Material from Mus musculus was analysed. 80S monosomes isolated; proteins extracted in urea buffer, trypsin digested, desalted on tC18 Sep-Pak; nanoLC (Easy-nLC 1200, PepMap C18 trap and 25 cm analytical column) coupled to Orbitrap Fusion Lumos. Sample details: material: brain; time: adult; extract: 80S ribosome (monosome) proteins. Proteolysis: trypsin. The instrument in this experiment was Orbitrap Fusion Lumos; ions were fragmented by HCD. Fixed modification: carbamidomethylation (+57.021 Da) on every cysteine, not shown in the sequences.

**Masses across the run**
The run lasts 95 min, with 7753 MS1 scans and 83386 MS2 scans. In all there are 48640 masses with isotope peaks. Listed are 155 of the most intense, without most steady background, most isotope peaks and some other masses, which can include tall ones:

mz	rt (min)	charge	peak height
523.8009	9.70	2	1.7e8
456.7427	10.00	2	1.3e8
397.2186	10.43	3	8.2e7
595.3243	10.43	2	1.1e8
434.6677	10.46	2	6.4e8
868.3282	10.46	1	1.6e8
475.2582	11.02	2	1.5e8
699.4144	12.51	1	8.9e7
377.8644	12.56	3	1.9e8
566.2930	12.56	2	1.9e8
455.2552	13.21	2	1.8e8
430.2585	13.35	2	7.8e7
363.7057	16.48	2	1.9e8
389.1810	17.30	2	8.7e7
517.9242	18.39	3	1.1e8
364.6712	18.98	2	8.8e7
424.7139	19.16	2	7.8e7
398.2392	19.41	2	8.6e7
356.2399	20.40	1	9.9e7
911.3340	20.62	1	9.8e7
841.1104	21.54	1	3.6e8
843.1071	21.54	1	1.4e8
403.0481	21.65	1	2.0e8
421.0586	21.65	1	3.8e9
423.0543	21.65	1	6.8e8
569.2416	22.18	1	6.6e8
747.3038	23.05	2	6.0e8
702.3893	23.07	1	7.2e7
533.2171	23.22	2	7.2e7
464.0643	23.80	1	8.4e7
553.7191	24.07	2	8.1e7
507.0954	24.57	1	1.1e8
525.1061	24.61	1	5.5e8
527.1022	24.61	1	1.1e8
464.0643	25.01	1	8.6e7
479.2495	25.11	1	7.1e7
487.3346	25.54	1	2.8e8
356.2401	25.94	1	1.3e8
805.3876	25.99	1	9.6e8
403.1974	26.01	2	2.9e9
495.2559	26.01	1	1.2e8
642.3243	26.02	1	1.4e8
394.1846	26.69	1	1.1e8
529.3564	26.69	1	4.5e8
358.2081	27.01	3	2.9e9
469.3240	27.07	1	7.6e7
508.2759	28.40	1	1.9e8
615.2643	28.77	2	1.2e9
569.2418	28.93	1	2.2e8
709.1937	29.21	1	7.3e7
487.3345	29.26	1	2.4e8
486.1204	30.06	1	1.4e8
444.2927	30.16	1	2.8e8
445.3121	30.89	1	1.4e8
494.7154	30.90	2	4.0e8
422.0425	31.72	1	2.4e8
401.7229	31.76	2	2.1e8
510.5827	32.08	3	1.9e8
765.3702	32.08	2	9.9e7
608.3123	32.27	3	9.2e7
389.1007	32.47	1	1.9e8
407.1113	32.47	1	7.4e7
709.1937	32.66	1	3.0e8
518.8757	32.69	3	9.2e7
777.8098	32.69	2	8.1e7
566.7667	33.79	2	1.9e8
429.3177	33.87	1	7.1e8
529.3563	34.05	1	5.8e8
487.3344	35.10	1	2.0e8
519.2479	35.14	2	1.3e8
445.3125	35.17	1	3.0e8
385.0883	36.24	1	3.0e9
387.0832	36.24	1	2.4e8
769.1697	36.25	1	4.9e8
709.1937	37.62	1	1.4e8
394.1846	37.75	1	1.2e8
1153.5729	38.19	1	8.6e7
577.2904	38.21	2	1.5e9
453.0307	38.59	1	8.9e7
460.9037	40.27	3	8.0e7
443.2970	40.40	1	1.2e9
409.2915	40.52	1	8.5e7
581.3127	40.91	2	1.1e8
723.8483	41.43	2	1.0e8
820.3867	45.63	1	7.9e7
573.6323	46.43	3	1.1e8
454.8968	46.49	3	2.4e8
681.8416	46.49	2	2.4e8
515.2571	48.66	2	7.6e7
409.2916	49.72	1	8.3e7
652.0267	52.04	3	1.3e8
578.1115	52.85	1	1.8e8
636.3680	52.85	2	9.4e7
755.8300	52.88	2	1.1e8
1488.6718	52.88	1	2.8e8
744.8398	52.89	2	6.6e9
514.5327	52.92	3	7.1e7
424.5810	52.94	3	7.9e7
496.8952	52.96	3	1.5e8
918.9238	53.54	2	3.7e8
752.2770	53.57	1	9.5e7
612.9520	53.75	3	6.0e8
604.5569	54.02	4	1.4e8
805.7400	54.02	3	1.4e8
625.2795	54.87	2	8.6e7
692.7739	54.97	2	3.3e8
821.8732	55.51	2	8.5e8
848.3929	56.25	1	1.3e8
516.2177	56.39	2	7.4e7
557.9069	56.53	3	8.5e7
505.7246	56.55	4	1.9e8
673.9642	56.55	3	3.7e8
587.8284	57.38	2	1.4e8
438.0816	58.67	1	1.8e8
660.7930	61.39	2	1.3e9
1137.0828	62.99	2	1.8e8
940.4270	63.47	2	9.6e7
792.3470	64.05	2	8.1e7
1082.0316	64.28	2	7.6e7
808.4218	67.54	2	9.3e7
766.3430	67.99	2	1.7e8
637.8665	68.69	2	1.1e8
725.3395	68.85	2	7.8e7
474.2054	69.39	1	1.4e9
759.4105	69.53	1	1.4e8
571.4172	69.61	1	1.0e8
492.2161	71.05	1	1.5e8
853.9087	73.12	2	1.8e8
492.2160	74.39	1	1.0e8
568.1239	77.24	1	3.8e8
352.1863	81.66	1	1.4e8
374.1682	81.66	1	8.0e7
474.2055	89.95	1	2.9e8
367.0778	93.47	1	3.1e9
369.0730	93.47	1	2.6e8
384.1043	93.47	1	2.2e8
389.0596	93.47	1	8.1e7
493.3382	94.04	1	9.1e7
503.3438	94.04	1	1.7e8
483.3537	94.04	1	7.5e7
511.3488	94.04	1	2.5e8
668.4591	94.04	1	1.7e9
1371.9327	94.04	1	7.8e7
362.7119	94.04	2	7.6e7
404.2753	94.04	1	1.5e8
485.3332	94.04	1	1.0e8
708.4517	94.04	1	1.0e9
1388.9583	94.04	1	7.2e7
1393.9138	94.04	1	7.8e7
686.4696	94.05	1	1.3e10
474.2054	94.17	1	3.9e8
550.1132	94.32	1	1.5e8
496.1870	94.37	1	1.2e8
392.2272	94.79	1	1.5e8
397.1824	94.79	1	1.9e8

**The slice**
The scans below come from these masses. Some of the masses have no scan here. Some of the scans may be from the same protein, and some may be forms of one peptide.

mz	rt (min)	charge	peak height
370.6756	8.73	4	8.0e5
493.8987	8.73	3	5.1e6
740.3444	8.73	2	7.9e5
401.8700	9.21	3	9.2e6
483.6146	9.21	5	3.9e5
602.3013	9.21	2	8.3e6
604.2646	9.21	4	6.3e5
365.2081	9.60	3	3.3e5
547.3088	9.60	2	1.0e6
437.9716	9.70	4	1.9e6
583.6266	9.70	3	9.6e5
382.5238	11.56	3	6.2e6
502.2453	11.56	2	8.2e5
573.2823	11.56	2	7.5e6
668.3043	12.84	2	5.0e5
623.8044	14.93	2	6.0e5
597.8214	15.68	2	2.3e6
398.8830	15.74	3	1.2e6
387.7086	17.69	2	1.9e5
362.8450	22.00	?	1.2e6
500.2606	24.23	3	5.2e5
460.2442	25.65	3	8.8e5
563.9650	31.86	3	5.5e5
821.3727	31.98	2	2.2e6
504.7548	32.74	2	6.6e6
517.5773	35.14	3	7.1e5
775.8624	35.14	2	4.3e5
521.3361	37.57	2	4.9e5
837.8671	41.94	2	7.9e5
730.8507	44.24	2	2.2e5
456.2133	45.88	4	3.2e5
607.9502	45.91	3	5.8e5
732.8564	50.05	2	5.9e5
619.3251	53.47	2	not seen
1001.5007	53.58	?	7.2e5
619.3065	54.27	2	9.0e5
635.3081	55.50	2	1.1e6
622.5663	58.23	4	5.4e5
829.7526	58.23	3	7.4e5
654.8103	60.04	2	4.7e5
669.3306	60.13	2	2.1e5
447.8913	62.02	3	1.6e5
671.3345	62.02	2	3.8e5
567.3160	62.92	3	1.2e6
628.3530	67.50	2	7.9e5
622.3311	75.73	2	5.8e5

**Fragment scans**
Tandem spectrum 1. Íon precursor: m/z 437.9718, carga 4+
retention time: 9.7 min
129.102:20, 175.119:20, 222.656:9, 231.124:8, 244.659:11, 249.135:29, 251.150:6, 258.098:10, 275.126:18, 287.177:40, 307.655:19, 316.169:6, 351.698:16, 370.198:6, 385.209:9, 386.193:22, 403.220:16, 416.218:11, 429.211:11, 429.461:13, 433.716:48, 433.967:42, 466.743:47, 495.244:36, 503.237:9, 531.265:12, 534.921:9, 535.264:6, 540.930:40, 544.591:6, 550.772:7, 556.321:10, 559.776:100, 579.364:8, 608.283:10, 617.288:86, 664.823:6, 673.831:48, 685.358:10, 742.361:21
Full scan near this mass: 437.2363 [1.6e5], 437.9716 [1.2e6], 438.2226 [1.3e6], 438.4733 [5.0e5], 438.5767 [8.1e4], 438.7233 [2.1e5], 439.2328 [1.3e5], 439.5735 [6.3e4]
Best candidate: KHHLDGETEEERIR
How sure: near certain
Source protein: Glutathione S-transferase Mu 1 (Gstm1, P10649)
Peak annotations:
- y1, 175.119
- y3++, 222.656
- b2-NH3, 249.135
- internal HL, 251.150
- internal HH, 275.126
- y4++, 287.177
- b5-NH3++, 307.655
- b5++, 316.169
- y5++, 351.698
- b3-H2O, 385.209
- b3-NH3, 386.193
- b3, 403.220
- y6++, 416.218
- precursor-NH3++++, 433.716
- precursor-NH3++++ 13C, 433.967
- y7++, 466.743
- y12+++, 495.244
- internal HHLD, 503.237
- y8++, 531.265
- y13+++, 540.930
- y9-H2O++, 550.772
- y4-NH3, 556.321
- y9++, 559.776
- y10-H2O++, 608.283
- y10++, 617.288
- y11-H2O++, 664.823
- y11++, 673.831
- y5-NH3, 685.358
- y12++, 742.361

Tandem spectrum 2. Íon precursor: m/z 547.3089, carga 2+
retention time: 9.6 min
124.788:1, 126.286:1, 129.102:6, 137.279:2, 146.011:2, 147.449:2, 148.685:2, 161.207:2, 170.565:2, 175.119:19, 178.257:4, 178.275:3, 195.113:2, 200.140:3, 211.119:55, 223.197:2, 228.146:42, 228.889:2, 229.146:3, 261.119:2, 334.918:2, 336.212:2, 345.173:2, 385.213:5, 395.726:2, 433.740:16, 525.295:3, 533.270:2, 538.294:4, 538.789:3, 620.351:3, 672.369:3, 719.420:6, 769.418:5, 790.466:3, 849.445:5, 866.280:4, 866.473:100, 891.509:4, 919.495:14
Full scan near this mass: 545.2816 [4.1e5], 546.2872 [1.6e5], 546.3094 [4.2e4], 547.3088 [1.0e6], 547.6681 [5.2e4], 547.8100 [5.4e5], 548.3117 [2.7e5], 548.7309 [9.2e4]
Best candidate: ARPPPTVAER
How sure: near certain
Source protein: BTB/POZ domain-containing protein 17 (Btbd17, Q9DB72)
Peak annotations:
- y1, 175.119
- internal PP, 195.113
- b2-NH3, 211.119
- b2, 228.146
- y7++, 385.213
- y8++, 433.740
- b6, 620.351
- y6, 672.369
- b7, 719.420
- y7, 769.418
- y8-NH3, 849.445
- y8, 866.473
- a9, 891.509
- b9, 919.495

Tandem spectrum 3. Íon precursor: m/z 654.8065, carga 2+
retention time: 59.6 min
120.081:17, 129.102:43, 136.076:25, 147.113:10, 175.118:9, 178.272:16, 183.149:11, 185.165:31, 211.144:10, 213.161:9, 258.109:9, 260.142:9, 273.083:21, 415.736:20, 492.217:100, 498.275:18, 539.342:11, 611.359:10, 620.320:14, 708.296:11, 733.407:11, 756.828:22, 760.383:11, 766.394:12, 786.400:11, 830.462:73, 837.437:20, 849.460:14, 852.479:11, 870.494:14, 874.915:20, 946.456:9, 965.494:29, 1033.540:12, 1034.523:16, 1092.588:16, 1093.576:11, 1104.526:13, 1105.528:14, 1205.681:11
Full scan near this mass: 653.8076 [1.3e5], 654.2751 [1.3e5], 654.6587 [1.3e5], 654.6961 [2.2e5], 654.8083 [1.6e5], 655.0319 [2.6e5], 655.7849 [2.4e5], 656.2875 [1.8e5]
Best candidate: [Carbamyl]-DNAGAATEEFIK
How sure: long shot
Source protein: Fructose-bisphosphate aldolase C (Aldoc, P05063), if the peptide is right
Peak annotations:
- imm. F, 120.081
- y1-H2O, 129.102
- y1, 147.113
- b2, 273.083
- y6, 766.394
- y7, 837.437
- y9, 965.494

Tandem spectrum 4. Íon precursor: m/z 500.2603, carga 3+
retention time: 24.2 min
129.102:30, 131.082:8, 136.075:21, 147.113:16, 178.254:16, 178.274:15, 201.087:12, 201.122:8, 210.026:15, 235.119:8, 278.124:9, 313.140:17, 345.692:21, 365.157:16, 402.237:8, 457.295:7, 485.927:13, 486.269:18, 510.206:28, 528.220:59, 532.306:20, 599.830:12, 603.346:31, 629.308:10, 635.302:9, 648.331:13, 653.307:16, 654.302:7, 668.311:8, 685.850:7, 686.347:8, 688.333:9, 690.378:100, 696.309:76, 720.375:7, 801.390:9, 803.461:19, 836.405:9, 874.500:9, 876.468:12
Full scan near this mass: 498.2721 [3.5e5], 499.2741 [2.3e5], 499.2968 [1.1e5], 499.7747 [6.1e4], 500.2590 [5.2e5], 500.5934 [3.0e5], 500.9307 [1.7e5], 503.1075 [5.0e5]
Best candidate: [Carbamyl]-PHSYPALSAEQKK
How sure: very likely
Source protein: Fructose-bisphosphate aldolase C (Aldoc, P05063)
Peak annotations:
- y1-H2O, 129.102
- imm. Y, 136.075
- y1, 147.113
- internal AE, 201.087
- internal LS, 201.122
- b2, 278.124
- b5++, 313.140
- y6++, 345.692
- b3, 365.157
- y7++, 402.237
- b4-H2O, 510.206
- b4, 528.220
- y4, 532.306
- y5, 603.346
- a6, 668.311
- y6, 690.378
- b6, 696.309
- y7, 803.461
- y8, 874.500

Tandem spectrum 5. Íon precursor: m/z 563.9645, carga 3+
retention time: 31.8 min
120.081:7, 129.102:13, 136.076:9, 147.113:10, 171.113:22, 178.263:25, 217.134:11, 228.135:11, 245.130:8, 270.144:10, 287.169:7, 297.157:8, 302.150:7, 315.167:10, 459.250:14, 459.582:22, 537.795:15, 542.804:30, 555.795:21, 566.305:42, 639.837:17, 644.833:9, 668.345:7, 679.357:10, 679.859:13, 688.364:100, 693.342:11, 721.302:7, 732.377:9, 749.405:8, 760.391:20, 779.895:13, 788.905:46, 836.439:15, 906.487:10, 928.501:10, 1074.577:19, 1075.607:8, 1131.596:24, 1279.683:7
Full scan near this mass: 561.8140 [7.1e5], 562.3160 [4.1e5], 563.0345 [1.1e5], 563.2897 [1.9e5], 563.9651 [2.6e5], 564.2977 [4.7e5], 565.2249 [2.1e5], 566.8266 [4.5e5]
Best candidate: LGGSPFGPAGTGKTESVK
How sure: near certain
Source protein: Cytoplasmic dynein 1 heavy chain 1 (Dync1h1, Q9JHU4)
Peak annotations:
- imm. F, 120.081
- y1-H2O, 129.102
- y1, 147.113
- b2, 171.113
- internal PF-CO, 217.134
- b3, 228.135
- internal PF, 245.130
- a4, 287.169
- b4-H2O, 297.157
- internal PFG, 302.150
- b4, 315.167
- y11++, 537.795
- y12++, 566.305
- y13++, 639.837
- y14-H2O++, 679.357
- y14-NH3++, 679.859
- y14++, 688.364
- y16++, 760.391
- y17-H2O++, 779.895
- y17++, 788.905
- y9, 906.487
- y11, 1074.577
- y12, 1131.596

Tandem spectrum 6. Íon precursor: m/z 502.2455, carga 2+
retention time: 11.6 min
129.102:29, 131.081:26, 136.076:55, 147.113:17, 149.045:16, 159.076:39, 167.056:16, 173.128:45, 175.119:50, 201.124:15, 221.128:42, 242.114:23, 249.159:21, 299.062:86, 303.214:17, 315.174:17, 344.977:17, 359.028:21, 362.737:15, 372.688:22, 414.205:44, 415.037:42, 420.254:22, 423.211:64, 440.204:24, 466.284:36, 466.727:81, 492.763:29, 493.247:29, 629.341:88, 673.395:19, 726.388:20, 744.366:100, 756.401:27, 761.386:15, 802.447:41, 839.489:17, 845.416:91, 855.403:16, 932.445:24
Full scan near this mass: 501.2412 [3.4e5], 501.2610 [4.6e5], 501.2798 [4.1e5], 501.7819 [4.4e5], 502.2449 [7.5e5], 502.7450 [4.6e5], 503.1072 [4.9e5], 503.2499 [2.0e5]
Best candidate: ASTDYYKR
How sure: near certain
Source protein: Pyruvate dehydrogenase E1 component subunit alpha, somatic form, mitochondrial (Pdha1, P35486)
Peak annotations:
- a2, 131.081
- imm. Y, 136.076
- b2, 159.076
- y1, 175.119
- b3-H2O, 242.114
- y2, 303.214
- y4++, 315.174
- y5++, 372.688
- y6-H2O++, 414.205
- y6++, 423.211
- y7++, 466.727
- y4, 629.341
- y5, 744.366
- y6, 845.416
- y7, 932.445

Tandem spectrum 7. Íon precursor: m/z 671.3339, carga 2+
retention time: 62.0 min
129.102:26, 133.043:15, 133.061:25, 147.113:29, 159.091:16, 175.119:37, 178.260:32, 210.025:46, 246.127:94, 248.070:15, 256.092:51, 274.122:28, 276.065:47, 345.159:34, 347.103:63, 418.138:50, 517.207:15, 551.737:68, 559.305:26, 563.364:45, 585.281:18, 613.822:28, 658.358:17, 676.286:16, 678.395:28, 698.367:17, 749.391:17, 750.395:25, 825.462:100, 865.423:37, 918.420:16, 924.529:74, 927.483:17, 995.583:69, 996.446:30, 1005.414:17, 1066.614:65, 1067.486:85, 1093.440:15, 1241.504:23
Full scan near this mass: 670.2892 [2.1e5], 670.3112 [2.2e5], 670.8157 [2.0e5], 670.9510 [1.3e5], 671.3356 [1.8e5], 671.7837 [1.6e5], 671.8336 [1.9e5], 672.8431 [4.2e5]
Best candidate: DCAAVFDKFIR
How sure: near certain
Source protein: BTB/POZ domain-containing protein 17 (Btbd17, Q9DB72)
Peak annotations:
- imm. C(cam), 133.043
- y1, 175.119
- a2, 248.070
- b2, 276.065
- b3, 347.103
- b4, 418.138
- b5, 517.207
- y4, 563.364
- y10++, 613.822
- y5, 678.395
- y6, 825.462
- y7, 924.529
- y9, 1066.614

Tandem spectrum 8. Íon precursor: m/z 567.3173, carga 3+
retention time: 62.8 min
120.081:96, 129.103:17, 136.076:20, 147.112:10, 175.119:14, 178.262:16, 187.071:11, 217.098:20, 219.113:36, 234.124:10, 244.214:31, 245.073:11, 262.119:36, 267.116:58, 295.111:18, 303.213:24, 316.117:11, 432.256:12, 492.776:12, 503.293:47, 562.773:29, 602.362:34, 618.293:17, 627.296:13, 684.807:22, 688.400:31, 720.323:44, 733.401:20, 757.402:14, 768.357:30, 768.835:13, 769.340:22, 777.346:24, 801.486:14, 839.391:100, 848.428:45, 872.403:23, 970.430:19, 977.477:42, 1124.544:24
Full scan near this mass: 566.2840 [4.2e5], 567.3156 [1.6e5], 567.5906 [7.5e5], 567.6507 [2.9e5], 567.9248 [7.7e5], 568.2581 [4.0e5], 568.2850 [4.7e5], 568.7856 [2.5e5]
Best candidate: KNNGKEDLIWEILK
How sure: toss-up
Source protein: Serotransferrin (Tf, Q921I1), if the peptide is right
Peak annotations:
- y1-H2O, 129.103
- y1, 147.112
- y5, 688.400
- b7-H2O, 768.357
- b7-NH3, 769.340
- y6, 801.486
Likely also present: FNADEFEDMVAEKR, 3+, precursor 567.59. Ions: y1 175.119, b2 262.119, y2 303.213, y3 432.256, y4 503.293, y5 602.362, y6 733.401, y7 848.428, y8 977.477, y9 1124.544

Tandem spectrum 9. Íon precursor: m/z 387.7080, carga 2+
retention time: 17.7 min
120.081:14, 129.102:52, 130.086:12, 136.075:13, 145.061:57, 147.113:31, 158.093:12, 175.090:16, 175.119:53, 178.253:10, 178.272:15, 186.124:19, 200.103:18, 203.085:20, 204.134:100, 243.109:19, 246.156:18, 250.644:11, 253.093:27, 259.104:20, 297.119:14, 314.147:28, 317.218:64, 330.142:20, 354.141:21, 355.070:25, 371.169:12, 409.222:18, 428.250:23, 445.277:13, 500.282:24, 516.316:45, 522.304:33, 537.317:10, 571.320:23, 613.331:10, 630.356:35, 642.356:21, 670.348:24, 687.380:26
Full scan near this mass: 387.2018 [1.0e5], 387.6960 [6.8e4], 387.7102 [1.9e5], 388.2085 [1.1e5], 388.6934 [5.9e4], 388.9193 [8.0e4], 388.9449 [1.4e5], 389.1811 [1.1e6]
Best candidate: SGNAQIGK
How sure: near certain
Source protein: Peroxiredoxin-2 (Prdx2, Q61171)
Peak annotations:
- y1-H2O, 129.102
- y1-NH3, 130.086
- b2, 145.061
- y1, 147.113
- y2-H2O, 186.124
- internal AQ, 200.103
- y2, 204.134
- internal GNA, 243.109
- b3, 259.104
- internal NAQ, 314.147
- y3, 317.218
- b4, 330.142
- internal GNAQ, 371.169
- y4-NH3, 428.250
- y4, 445.277
- y5, 516.316
- y6-NH3, 613.331
- y6, 630.356
- y7-NH3, 670.348
- y7, 687.380

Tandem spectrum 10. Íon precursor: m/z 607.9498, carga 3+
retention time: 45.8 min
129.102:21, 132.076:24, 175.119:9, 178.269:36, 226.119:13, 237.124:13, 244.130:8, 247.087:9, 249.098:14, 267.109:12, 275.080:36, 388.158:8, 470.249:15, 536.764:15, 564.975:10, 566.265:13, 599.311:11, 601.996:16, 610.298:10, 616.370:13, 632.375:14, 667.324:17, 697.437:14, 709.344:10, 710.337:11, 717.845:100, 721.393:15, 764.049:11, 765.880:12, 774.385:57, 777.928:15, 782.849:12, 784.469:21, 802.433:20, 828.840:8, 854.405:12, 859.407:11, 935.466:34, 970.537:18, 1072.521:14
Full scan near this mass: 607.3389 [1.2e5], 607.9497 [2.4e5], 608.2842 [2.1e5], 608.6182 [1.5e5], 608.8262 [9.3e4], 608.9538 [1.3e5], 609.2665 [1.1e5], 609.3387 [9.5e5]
Best candidate: NCLTNFHGMDLTRDK
How sure: near certain
Source protein: Small ribosomal subunit protein eS1 (Rps3a, P97351)
Peak annotations:
- y1-H2O, 129.102
- y2-H2O, 244.130
- a2, 247.087
- b2, 275.080
- y9++, 536.764
- y10++, 610.298
- y5, 632.375
- y11++, 667.324
- y12++, 717.845
- y13-NH3++, 765.880
- y13++, 774.385
- y14++, 854.405
- y8, 935.466
- y9, 1072.521

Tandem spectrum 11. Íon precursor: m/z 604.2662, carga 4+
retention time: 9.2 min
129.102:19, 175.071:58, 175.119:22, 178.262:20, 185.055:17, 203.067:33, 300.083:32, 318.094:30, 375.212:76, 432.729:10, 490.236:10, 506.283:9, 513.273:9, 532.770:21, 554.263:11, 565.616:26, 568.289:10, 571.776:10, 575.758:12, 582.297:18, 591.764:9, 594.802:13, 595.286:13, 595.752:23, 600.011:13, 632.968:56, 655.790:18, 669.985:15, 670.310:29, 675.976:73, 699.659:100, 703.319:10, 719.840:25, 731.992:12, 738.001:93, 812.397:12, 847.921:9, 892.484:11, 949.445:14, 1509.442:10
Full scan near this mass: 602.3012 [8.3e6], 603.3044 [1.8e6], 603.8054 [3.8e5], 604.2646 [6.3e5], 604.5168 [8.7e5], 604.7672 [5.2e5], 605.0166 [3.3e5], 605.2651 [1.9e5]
Best candidate: DSDAESDAGKKESDDDSRPPHR
How sure: near certain
Source protein: Microtubule cross-linking factor 3 (Mtcl3, Q6NZL0)
Peak annotations:
- a2, 175.071
- y1, 175.119
- b2-H2O, 185.055
- b2, 203.067
- b3-H2O, 300.083
- b3, 318.094
- y6++, 375.212
- y7++, 432.729
- y8++, 490.236
- y4, 506.283
- y15+++, 565.616
- precursor-NH3++++, 600.011
- y17+++, 632.968
- y11++, 655.790
- y18+++, 675.976
- y19+++, 699.659
- y12++, 719.840
- y20+++, 738.001
- y14++, 812.397
- y15++, 847.921

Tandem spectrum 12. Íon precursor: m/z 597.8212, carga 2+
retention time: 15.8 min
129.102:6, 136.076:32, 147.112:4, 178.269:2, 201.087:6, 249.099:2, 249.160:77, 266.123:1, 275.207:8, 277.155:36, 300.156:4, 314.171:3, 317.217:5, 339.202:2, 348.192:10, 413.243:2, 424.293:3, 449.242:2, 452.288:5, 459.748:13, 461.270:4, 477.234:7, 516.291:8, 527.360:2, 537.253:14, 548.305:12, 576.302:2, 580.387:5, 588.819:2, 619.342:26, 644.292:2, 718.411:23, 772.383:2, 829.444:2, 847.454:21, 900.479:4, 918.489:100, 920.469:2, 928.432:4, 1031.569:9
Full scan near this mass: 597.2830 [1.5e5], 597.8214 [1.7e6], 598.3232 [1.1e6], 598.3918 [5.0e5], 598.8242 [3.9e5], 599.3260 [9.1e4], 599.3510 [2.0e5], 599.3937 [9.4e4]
Best candidate: YLAEVASGEKK
How sure: near certain
Source protein: 14-3-3 protein eta (Ywhah, P68510)
Peak annotations:
- y1-H2O, 129.102
- imm. Y, 136.076
- y1, 147.112
- internal AE, 201.087
- a2, 249.160
- y2, 275.207
- b2, 277.155
- internal AEV, 300.156
- internal LAE, 314.171
- b3, 348.192
- internal LAEV, 413.243
- a4, 449.242
- y9++, 459.748
- y4, 461.270
- b4, 477.234
- y10++, 516.291
- y5, 548.305
- b5, 576.302
- precursor-H2O++, 588.819
- y6, 619.342
- y7, 718.411
- y8-H2O, 829.444
- y8, 847.454
- y9-H2O, 900.479
- y9, 918.489
- y10, 1031.569

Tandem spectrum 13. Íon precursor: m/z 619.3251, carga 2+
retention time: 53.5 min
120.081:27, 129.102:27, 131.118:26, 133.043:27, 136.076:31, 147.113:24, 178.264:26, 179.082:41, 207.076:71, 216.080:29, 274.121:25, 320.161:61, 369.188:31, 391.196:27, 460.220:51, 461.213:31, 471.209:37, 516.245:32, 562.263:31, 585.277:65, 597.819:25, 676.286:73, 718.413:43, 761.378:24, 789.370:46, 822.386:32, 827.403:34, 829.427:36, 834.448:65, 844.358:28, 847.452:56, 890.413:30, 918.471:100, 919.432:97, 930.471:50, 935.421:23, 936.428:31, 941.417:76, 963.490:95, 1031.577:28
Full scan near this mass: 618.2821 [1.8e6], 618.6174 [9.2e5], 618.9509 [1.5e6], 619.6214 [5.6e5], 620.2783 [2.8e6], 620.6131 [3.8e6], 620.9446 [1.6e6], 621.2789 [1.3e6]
Compared with scan 12, this peptide measures about 43.01 Da heavier. The peaks in common include scan 12's y1, y7, y8 and y10. Shifted by that mass: that scan's b2 to 320.161, b3 to 391.196.
Best candidate: [Carbamyl]-YLAEVASGEKK
How sure: very likely
Source protein: 14-3-3 protein eta (Ywhah, P68510)
Peak annotations:
- y1-H2O, 129.102
- imm. Y, 136.076
- y1, 147.113
- a1, 179.082
- b1, 207.076
- b2, 320.161
- b3, 391.196
- y7, 718.413
- y8, 847.452
- y10, 1031.577

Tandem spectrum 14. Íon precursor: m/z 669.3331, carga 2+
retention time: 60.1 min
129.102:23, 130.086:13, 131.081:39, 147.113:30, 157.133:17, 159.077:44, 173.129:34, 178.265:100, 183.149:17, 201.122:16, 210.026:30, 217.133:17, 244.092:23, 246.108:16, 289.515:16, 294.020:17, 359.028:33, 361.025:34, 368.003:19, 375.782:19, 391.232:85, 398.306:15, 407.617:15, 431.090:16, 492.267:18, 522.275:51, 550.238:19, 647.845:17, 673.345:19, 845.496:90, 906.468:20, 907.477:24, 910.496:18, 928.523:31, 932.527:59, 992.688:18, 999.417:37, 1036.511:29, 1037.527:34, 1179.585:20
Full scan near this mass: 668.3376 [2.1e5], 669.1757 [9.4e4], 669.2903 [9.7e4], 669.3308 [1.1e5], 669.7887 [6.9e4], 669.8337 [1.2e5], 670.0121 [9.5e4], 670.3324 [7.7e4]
Best candidate: SASCSPIIMPFK
How sure: near certain
Source protein: a variant or close relative of Ensconsin (Map7, O88735)
Peak annotations:
- y1-H2O, 129.102
- y1-NH3, 130.086
- a2, 131.081
- y1, 147.113
- b2, 159.077
- b3, 246.108
- y3, 391.232
- y4, 522.275
- y7, 845.496
- y8, 932.527
- y10, 1179.585

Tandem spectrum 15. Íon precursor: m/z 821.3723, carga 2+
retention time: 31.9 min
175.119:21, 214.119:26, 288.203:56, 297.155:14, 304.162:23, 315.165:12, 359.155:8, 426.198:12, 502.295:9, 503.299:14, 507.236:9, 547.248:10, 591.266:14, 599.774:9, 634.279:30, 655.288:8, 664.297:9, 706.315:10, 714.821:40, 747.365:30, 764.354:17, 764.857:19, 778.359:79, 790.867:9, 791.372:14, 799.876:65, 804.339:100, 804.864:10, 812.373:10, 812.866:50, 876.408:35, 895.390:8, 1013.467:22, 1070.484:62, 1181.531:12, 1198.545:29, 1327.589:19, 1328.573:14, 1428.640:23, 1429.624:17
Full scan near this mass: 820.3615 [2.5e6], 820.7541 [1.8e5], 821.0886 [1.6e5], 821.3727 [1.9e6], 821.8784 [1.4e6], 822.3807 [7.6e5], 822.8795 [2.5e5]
Best candidate: [Carbamyl]-AVTEQGHELSNEER
How sure: very likely
Source protein: 14-3-3 protein beta/alpha (Ywhab, Q9CQV8)
Peak annotations:
- y1, 175.119
- b2, 214.119
- b3-H2O, 297.155
- y2, 304.162
- b3, 315.165
- internal TEQ, 359.155
- b4-H2O, 426.198
- y8++, 507.236
- y4, 547.248
- y10-NH3++, 591.266
- y10++, 599.774
- y5, 634.279
- y11-H2O++, 655.288
- y11++, 664.297
- y12-NH3++, 706.315
- y12++, 714.821
- y6, 747.365
- y13++, 764.354
- y13++ 13C, 764.857
- precursor-H2O++, 812.373
- precursor-NH3++, 812.866
- y7, 876.408
- b8, 895.390
- y8, 1013.467
- y9, 1070.484
- y10, 1198.545
- y11, 1327.589
- y12, 1428.640

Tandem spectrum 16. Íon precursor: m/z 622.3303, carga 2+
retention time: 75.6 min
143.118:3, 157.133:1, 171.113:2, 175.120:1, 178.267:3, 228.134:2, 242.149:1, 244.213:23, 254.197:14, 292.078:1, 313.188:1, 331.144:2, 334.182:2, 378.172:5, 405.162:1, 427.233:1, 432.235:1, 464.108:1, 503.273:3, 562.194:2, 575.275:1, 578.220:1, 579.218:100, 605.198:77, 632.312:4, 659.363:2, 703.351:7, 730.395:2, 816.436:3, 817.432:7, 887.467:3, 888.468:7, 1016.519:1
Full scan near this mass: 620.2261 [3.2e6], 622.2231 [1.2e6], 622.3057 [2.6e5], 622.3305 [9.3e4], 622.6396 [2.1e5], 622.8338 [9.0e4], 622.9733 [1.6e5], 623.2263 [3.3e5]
Best candidate: [Carbamyl]-ALQASALNAWR
How sure: toss-up
Source protein: Fructose-bisphosphate aldolase C (Aldoc, P05063), if the peptide is right
Peak annotations:
- y1, 175.120
- b2, 228.134
- b4, 427.233
- y3, 432.235
- y5, 659.363
- y6, 730.395
- y7, 817.432
- y8, 888.468
- y9, 1016.519

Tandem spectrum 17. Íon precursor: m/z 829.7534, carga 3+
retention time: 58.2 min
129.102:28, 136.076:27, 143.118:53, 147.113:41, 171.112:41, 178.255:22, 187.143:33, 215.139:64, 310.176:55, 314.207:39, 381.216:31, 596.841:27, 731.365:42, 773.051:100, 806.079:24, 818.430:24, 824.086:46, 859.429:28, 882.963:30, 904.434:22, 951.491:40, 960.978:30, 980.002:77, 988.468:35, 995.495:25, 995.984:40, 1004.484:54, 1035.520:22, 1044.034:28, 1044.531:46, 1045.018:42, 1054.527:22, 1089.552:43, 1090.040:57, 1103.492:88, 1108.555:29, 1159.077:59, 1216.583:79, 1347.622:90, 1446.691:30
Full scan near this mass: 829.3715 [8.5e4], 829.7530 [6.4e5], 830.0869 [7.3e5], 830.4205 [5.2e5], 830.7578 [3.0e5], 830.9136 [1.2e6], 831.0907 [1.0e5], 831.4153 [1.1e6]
Best candidate: AVTEQGHELSNEERNLLSVAYK
How sure: near certain
Source protein: 14-3-3 protein beta/alpha (Ywhab, Q9CQV8)
Peak annotations:
- y1-H2O, 129.102
- imm. Y, 136.076
- a2, 143.118
- y1, 147.113
- b2, 171.112
- y2, 310.176
- internal LLS, 314.207
- y3, 381.216
- y10++, 596.841
- y20+++, 773.051
- y21+++, 806.079
- precursor-NH3+++, 824.086
- y15++, 882.963
- b16++, 904.434
- y16++, 951.491
- b17++, 960.978
- y17++, 980.002
- b18-H2O++, 995.495
- b18-NH3++, 995.984
- b18++, 1004.484
- y18-NH3++, 1035.520
- y18++, 1044.034
- y18++ 13C, 1044.531
- b19-H2O++, 1045.018
- b20++, 1089.552
- y19++, 1108.555
- y20++, 1159.077

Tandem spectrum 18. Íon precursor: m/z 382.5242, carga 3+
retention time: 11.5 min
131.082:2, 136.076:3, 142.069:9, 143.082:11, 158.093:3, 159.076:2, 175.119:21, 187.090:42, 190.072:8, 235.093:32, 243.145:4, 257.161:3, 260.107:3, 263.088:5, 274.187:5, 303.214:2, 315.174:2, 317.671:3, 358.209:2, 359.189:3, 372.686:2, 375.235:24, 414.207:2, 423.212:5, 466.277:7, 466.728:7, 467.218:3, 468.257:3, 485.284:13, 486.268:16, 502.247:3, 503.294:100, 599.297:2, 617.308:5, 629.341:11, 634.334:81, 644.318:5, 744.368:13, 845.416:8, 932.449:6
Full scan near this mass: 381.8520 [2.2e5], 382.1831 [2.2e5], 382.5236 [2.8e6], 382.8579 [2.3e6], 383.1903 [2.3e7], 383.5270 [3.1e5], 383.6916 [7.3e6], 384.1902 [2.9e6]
Compared with scan 6, the neutral mass is about 142.07 Da heavier. The two peak together, so the shorter may have broken off the longer in the ion source. Shared peaks include scan 6's y4, y4++, y5, y5++, y6, y6++, y7 and y7++.
Best candidate: AAASTDYYKR
How sure: near certain
Source protein: Pyruvate dehydrogenase E1 component subunit alpha, somatic form, mitochondrial (Pdha1, P35486)
Peak annotations:
- imm. Y, 136.076
- b2, 143.082
- y1-NH3, 158.093
- y1, 175.119
- y2, 303.214
- y4++, 315.174
- y5++, 372.686
- y6-H2O++, 414.207
- y6++, 423.212
- y3, 466.277
- y7++, 466.728
- y8++, 502.247
- y4, 629.341
- y5, 744.368
- y6, 845.416
- y7, 932.449

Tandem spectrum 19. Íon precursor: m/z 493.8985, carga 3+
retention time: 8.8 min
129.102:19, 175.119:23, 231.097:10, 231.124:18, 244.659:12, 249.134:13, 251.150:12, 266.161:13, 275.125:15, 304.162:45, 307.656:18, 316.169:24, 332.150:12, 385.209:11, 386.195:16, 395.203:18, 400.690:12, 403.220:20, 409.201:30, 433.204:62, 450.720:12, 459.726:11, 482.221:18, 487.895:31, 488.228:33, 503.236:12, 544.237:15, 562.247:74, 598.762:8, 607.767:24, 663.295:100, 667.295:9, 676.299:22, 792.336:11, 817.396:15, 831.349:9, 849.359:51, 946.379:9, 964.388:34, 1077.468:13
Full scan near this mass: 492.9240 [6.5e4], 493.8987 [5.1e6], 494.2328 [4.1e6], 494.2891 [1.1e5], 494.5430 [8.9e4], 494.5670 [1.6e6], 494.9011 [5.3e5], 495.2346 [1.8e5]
Against scan 1, the neutral mass is about 269.18 Da lighter. Shared peaks include scan 1's b3, b5++ and y1. Shifted by that mass, divided by the ion's charge: scan 1's y7++ to 332.150 (y5++ here), y12++ to 607.767 (y10++ here).
Best candidate: KHHLDGETEEER
How sure: near certain
Source protein: Glutathione S-transferase Mu 1 (Gstm1, P10649)
Peak annotations:
- y1, 175.119
- internal ET, 231.097
- b2-NH3, 249.134
- internal HL, 251.150
- b2, 266.161
- internal HH, 275.125
- y2, 304.162
- b5-NH3++, 307.656
- b5++, 316.169
- y5++, 332.150
- b3-H2O, 385.209
- b3-NH3, 386.195
- b7-NH3++, 400.690
- b3, 403.220
- b7++, 409.201
- y3, 433.204
- b8-H2O++, 450.720
- b8++, 459.726
- precursor-H2O+++, 487.895
- precursor-NH3+++, 488.228
- internal HHLD, 503.236
- y4-H2O, 544.237
- y4, 562.247
- y10-H2O++, 598.762
- y10++, 607.767
- y5, 663.295
- y11-H2O++, 667.295
- y11++, 676.299
- y6, 792.336
- b7, 817.396
- y7-H2O, 831.349
- y7, 849.359
- y8-H2O, 946.379
- y8, 964.388
- y9, 1077.468

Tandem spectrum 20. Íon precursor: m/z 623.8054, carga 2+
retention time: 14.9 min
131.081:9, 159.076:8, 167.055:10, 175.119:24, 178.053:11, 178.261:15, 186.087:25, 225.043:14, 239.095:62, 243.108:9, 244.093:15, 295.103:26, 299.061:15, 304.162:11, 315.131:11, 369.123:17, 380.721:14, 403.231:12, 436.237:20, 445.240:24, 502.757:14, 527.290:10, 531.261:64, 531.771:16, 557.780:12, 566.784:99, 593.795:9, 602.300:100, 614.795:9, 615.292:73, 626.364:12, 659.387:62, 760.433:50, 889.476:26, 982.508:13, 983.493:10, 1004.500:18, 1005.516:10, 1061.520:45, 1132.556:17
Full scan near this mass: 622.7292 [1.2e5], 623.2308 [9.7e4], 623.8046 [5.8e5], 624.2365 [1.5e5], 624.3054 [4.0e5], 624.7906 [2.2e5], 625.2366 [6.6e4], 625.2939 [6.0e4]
Best candidate: [Carbamyl]-AAGDETGAKVER
How sure: likely
Source protein: Small ribosomal subunit protein eS1 (Rps3a, P97351), if the peptide is right
Peak annotations:
- internal TG-CO, 131.081
- internal TG, 159.076
- y1, 175.119
- b2, 186.087
- b3, 243.108
- internal AGD, 244.093
- y2, 304.162
- y7++, 380.721
- y3, 403.231
- y8-H2O++, 436.237
- y8++, 445.240
- y9++, 502.757
- y10++, 531.261
- y11-H2O++, 557.780
- y11++, 566.784
- precursor-H2O++, 614.795
- precursor-NH3++, 615.292
- y6, 659.387
- y7, 760.433
- y8, 889.476
- y9, 1004.500
- y10, 1061.520
- y11, 1132.556

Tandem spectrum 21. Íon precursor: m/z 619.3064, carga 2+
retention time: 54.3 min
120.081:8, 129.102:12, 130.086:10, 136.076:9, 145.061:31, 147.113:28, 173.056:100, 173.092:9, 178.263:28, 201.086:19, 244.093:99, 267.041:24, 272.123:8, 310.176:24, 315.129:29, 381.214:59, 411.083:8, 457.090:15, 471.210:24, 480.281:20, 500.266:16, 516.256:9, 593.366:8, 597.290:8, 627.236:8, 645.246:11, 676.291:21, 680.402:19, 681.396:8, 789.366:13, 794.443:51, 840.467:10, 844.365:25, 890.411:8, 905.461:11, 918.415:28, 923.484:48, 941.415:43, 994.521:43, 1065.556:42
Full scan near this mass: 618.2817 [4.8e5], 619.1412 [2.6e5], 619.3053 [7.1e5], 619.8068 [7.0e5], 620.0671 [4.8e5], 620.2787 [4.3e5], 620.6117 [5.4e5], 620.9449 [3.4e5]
Best candidate: [Carbamyl]-EAAENSLVAYK
How sure: very likely
Source protein: 14-3-3 protein epsilon (Ywhae, P62259)
Peak annotations:
- y1-H2O, 129.102
- y1-NH3, 130.086
- imm. Y, 136.076
- a1, 145.061
- y1, 147.113
- b1, 173.056
- internal AE-CO, 173.092
- internal AE, 201.086
- b2, 244.093
- internal AAE, 272.123
- y2, 310.176
- b3, 315.129
- y3, 381.214
- y4, 480.281
- y5, 593.366
- b6-H2O, 627.236
- b6, 645.246
- y6, 680.402
- y7, 794.443
- y8, 923.484
- y9, 994.521
- y10, 1065.556

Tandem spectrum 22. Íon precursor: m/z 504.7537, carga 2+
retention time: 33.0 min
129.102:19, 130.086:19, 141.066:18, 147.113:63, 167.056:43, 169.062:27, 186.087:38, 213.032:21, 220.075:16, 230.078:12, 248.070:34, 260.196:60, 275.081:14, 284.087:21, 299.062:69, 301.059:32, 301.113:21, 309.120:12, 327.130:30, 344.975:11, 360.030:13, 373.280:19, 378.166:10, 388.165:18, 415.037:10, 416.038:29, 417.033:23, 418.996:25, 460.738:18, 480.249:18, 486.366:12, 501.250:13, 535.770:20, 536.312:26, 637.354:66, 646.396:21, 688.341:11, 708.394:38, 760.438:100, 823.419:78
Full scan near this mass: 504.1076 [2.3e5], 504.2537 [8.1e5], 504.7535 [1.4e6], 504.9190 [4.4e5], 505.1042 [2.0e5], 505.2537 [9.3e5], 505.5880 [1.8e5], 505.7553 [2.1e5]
Best candidate: ANDATFEIK
How sure: near certain
Source protein: Pyruvate dehydrogenase E1 component subunit alpha, somatic form, mitochondrial (Pdha1, P35486)
Peak annotations:
- y1-H2O, 129.102
- y1-NH3, 130.086
- y1, 147.113
- b2-NH3, 169.062
- b2, 186.087
- y2, 260.196
- b3-NH3, 284.087
- b3, 301.113
- internal TFE, 378.166
- y4, 536.312
- y5, 637.354
- y6, 708.394
- y7, 823.419

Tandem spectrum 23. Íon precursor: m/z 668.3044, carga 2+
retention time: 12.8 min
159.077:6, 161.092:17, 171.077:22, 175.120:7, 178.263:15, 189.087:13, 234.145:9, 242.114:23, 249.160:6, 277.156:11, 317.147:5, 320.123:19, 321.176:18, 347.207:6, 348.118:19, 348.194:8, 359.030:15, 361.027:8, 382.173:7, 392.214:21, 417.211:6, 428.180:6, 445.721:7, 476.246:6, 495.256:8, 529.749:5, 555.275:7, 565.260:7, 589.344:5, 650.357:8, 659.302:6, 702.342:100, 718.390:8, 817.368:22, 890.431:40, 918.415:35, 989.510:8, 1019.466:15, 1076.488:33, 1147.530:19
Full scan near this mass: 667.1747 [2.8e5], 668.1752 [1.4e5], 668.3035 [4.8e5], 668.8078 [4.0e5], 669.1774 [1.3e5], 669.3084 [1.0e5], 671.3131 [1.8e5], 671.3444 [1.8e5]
Best candidate: TSAGTTDPEEATR
How sure: near certain
Source protein: Ensconsin (Map7, O88735)
Peak annotations:
- internal SA, 159.077
- a2, 161.092
- b2-H2O, 171.077
- y1, 175.120
- b2, 189.087
- b3-H2O, 242.114
- b4, 317.147
- y3, 347.207
- y4, 476.246
- y10-H2O++, 529.749
- y11-H2O++, 565.260
- precursor-H2O++, 659.302
- y6, 702.342
- y7, 817.368
- y8, 918.415
- y9, 1019.466
- y10, 1076.488
- y11, 1147.530

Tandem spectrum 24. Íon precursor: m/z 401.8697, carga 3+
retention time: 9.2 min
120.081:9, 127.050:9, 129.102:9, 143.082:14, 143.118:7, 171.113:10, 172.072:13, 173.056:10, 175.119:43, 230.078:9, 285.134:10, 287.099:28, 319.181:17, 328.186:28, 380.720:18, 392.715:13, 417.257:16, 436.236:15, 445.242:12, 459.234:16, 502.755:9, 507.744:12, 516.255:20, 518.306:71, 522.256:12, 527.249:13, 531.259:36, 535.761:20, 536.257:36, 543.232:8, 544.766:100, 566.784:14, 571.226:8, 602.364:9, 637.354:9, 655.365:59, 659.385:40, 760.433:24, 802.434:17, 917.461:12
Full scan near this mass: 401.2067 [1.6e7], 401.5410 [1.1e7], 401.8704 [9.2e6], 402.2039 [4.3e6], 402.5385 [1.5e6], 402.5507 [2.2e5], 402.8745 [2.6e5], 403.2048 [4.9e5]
Best candidate: AAGDETGAKVER
How sure: near certain
Source protein: Small ribosomal subunit protein eS1 (Rps3a, P97351)
Peak annotations:
- b2, 143.082
- y1, 175.119
- y7++, 380.720
- y8-H2O++, 436.236
- y8++, 445.242
- y9++, 502.755
- y10-H2O++, 522.256
- y11++, 566.784
- y5, 602.364
- y6, 659.385
- y7, 760.433
Likely also present: LGNDFHTNKR, 3+, precursor 401.21. Ions: b2 171.113, y3 417.257, y4 518.306, y5 655.365, y6 802.434, y7 917.461

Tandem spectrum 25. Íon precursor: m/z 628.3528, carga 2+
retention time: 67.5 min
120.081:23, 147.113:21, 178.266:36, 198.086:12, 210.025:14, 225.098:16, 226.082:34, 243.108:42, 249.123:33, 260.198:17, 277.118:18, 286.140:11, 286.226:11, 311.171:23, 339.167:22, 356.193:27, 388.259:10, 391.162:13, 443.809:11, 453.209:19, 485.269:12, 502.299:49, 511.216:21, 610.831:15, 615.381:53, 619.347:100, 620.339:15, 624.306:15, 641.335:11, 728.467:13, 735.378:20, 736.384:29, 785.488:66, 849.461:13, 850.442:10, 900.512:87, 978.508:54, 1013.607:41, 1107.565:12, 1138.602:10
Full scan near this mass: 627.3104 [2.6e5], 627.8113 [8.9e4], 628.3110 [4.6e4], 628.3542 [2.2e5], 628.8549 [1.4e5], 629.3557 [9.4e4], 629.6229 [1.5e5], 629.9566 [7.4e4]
Best candidate: QNLDGLLNQLK
How sure: near certain
Source protein: Cytoplasmic dynein 1 heavy chain 1 (Dync1h1, Q9JHU4)
Peak annotations:
- y1, 147.113
- b2-H2O, 225.098
- b2-NH3, 226.082
- b2, 243.108
- y2, 260.198
- internal LDG, 286.140
- b3-NH3, 339.167
- b3, 356.193
- y3, 388.259
- b4-H2O, 453.209
- y4-NH3, 485.269
- y4, 502.299
- b5-NH3, 511.216
- y5, 615.381
- precursor-H2O++, 619.347
- b6-NH3, 624.306
- b6, 641.335
- y6, 728.467
- y7, 785.488
- b8-H2O, 850.442
- y8, 900.512
- b9-H2O, 978.508
- y9, 1013.607

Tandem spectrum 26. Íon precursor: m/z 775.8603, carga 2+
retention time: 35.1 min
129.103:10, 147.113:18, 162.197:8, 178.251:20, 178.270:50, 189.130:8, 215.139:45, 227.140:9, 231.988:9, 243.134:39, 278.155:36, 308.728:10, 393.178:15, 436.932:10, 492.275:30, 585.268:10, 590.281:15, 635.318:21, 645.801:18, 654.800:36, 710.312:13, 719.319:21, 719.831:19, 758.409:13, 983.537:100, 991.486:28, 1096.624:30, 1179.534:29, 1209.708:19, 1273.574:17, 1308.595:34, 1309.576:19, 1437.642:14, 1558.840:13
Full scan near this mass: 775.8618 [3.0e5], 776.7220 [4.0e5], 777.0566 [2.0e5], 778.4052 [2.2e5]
Best candidate: IEEGMDQINKDMK
How sure: near certain
Source protein: Synaptosomal-associated protein 25 (Snap25, P60879)
Peak annotations:
- y1-H2O, 129.103
- y1, 147.113
- a2, 215.139
- b2, 243.134
- y2, 278.155
- y3, 393.178
- y10++, 590.281
- y5, 635.318
- y11-H2O++, 645.801
- y11++, 654.800
- y12-H2O++, 710.312
- y12++, 719.319
- y8, 991.486
- b11, 1273.574
- y11, 1308.595
- y12, 1437.642

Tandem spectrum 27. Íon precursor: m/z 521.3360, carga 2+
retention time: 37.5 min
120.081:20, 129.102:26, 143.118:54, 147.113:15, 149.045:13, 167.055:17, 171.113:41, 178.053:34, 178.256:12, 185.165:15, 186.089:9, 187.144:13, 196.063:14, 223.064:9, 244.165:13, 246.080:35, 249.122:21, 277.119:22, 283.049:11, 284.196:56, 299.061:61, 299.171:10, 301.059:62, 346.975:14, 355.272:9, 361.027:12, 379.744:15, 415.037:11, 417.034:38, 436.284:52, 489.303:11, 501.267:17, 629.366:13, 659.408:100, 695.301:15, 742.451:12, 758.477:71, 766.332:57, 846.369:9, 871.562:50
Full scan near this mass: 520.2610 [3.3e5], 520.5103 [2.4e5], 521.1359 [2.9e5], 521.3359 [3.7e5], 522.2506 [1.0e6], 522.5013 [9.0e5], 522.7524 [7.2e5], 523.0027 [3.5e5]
Best candidate: GILVGIKVDK
How sure: near certain
Source protein: Fructose-bisphosphate aldolase C (Aldoc, P05063)
Peak annotations:
- y1-H2O, 129.102
- a2, 143.118
- y1, 147.113
- b2, 171.113
- b3, 284.196
- y7++, 379.744
- y8++, 436.284
- y4, 489.303
- y6, 659.408
- y7, 758.477
- y8, 871.562

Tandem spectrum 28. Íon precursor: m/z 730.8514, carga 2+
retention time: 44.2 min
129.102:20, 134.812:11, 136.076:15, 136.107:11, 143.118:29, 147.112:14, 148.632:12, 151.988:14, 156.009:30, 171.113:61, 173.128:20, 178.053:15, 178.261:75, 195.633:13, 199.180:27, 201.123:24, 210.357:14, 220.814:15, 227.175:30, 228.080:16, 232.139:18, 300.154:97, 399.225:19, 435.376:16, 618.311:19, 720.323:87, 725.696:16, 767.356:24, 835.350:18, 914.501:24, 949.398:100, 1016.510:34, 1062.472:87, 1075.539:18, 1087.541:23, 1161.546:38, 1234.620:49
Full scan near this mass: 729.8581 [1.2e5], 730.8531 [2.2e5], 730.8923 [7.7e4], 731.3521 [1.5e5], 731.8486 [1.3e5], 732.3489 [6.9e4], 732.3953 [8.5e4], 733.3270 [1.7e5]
Best candidate: VAEVLNDPESMEK
How sure: near certain
Source protein: Kinesin light chain 1 (Klc1, O88447)
Peak annotations:
- y1-H2O, 129.102
- a2, 143.118
- y1, 147.112
- b2, 171.113
- b3, 300.154
- b4, 399.225
- y6, 720.323
- y7, 835.350
- y8, 949.398
- y9, 1062.472
- y10, 1161.546

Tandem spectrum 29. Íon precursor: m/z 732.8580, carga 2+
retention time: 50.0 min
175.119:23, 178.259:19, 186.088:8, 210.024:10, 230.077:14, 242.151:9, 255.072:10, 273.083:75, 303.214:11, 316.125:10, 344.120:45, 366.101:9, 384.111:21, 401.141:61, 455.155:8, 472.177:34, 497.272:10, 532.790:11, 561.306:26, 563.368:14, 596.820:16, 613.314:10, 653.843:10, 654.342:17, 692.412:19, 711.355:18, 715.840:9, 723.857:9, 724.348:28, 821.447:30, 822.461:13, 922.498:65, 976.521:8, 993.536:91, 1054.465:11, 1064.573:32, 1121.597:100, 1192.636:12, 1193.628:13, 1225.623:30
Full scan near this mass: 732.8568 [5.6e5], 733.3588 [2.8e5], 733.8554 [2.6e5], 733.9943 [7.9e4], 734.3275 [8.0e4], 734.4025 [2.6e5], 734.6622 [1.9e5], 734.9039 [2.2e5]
Best candidate: [Carbamyl]-DNAGAATEEFIKR
How sure: very likely
Source protein: Fructose-bisphosphate aldolase C (Aldoc, P05063)
Peak annotations:
- y1, 175.119
- internal NA, 186.088
- b2-H2O, 255.072
- b2, 273.083
- y2, 303.214
- a3, 316.125
- b3, 344.120
- b4-NH3, 384.111
- b4, 401.141
- b5-NH3, 455.155
- b5, 472.177
- y8++, 497.272
- y9++, 532.790
- y10++, 561.306
- y4, 563.368
- y11++, 596.820
- y12++, 653.843
- y5, 692.412
- precursor-H2O++, 723.857
- precursor-NH3++, 724.348
- y6, 821.447
- y7, 922.498
- y8, 993.536
- y9, 1064.573
- y10, 1121.597
- y11, 1192.636

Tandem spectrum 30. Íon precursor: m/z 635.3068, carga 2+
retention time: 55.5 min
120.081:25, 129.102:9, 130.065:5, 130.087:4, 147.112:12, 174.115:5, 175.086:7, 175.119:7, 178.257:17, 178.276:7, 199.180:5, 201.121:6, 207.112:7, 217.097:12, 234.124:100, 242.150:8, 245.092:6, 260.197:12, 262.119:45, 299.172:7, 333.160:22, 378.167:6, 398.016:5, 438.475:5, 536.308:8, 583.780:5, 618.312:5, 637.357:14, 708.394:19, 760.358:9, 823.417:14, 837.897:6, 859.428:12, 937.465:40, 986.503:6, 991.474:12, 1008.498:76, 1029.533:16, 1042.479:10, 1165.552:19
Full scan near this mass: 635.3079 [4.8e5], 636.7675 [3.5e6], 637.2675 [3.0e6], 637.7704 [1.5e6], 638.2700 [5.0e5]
Relative to scan 22, this peptide measures about 261.11 Da heavier. Recurring here: that scan's y1, y2, y4, y5, y6 and y7.
Best candidate: NFANDATFEIK
How sure: near certain
Source protein: Pyruvate dehydrogenase E1 component subunit alpha, somatic form, mitochondrial (Pdha1, P35486)
Peak annotations:
- imm. F, 120.081
- y1-H2O, 129.102
- y1-NH3, 130.087
- y1, 147.112
- a2, 234.124
- b2-NH3, 245.092
- y2, 260.197
- b2, 262.119
- b3, 333.160
- internal TFE, 378.167
- y4, 536.308
- y5, 637.357
- y6, 708.394
- y7, 823.417
- y8, 937.465
- y9-NH3, 991.474
- y9, 1008.498

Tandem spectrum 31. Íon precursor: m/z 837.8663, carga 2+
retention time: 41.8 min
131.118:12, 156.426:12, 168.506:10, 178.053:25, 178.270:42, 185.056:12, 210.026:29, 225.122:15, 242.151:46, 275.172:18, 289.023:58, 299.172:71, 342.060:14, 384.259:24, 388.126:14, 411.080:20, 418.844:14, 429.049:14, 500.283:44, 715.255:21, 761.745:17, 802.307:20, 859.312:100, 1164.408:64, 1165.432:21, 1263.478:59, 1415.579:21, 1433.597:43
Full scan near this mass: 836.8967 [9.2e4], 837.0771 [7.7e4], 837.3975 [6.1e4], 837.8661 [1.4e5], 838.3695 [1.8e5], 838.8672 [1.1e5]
Best candidate: unknown

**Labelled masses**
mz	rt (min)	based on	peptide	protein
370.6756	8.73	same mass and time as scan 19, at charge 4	KHHLDGETEEER	Gstm1
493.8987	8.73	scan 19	KHHLDGETEEER	Gstm1
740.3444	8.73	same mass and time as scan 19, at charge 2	KHHLDGETEEER	Gstm1
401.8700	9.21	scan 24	AAGDETGAKVER	Rps3a
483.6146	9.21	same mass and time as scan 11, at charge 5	DSDAESDAGKKESDDDSRPPHR	Mtcl3
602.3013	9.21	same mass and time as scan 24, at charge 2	AAGDETGAKVER	Rps3a
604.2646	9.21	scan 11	DSDAESDAGKKESDDDSRPPHR	Mtcl3
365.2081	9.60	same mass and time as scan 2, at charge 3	ARPPPTVAER	Btbd17
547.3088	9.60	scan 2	ARPPPTVAER	Btbd17
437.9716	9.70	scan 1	KHHLDGETEEERIR	Gstm1
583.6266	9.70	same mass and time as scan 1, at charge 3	KHHLDGETEEERIR	Gstm1
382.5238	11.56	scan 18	AAASTDYYKR	Pdha1
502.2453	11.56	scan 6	ASTDYYKR	Pdha1
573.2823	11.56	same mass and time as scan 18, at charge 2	AAASTDYYKR	Pdha1
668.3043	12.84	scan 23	TSAGTTDPEEATR	Map7
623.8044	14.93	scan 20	[Carbamyl]-AAGDETGAKVER (uncertain)	Rps3a, if the peptide is right
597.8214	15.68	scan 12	YLAEVASGEKK	Ywhah
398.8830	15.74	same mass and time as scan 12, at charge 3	YLAEVASGEKK	Ywhah
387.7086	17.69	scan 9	SGNAQIGK	Prdx2
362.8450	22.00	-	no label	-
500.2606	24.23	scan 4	[Carbamyl]-PHSYPALSAEQKK	Aldoc
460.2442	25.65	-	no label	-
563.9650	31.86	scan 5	LGGSPFGPAGTGKTESVK	Dync1h1
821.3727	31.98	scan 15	[Carbamyl]-AVTEQGHELSNEER	Ywhab
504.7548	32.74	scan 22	ANDATFEIK	Pdha1
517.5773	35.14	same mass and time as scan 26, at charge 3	IEEGMDQINKDMK	Snap25
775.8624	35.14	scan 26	IEEGMDQINKDMK	Snap25
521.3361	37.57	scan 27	GILVGIKVDK	Aldoc
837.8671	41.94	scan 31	no label	-
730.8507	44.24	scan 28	VAEVLNDPESMEK	Klc1
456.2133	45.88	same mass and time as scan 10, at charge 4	NCLTNFHGMDLTRDK	Rps3a
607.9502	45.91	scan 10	NCLTNFHGMDLTRDK	Rps3a
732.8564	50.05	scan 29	[Carbamyl]-DNAGAATEEFIKR	Aldoc
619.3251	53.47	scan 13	[Carbamyl]-YLAEVASGEKK	Ywhah
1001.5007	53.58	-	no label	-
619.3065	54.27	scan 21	[Carbamyl]-EAAENSLVAYK	Ywhae
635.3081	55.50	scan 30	NFANDATFEIK	Pdha1
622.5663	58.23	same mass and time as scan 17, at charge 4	AVTEQGHELSNEERNLLSVAYK	Ywhab
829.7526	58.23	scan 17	AVTEQGHELSNEERNLLSVAYK	Ywhab
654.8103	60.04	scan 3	[Carbamyl]-DNAGAATEEFIK (only a guess)	Aldoc, if the peptide is right
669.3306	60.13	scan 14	SASCSPIIMPFK	a variant or close relative of Map7
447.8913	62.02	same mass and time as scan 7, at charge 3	DCAAVFDKFIR	Btbd17
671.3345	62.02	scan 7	DCAAVFDKFIR	Btbd17
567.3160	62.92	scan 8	KNNGKEDLIWEILK (uncertain)	Tf, if the peptide is right
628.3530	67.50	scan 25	QNLDGLLNQLK	Dync1h1
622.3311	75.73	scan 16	[Carbamyl]-ALQASALNAWR (only a guess)	Aldoc, if the peptide is right

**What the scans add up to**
- Scans 1 and 19: 2 peptides of Glutathione S-transferase Mu 1 (Gstm1, P10649). These scans cover residues 83-96 of its 218 residues.
- Scans 2 and 7: 2 peptides of BTB/POZ domain-containing protein 17 (Btbd17, Q9DB72). These scans cover residues 111-121 and 241-250 of its 478 residues.
- Scans 4, 27 and 29: 3 peptides of Fructose-bisphosphate aldolase C (Aldoc, P05063). These scans cover residues 2-14, 102-111 and 319-331 of its 363 residues. Scans 3 and 16 may belong here too.
- Scans 5 and 25: 2 peptides of Cytoplasmic dynein 1 heavy chain 1 (Dync1h1, Q9JHU4). These scans cover residues 1359-1369 and 1898-1915 of its 4644 residues.
- Scans 6, 18, 22 and 30: 4 peptides of Pyruvate dehydrogenase E1 component subunit alpha, somatic form, mitochondrial (Pdha1, P35486). These scans cover residues 29-39 and 236-245 of its 390 residues.
- Scans 10 and 24: 2 peptides of Small ribosomal subunit protein eS1 (Rps3a, P97351). These scans cover residues 95-109 and 241-252 of its 264 residues. Scan 20 may belong here too.
- Scans 14 and 23: 2 peptides of Ensconsin (Map7, O88735) or of its close relatives.
- Scans 15 and 17: 2 peptides of 14-3-3 protein beta/alpha (Ywhab, Q9CQV8). These scans cover residues 30-51 of its 246 residues.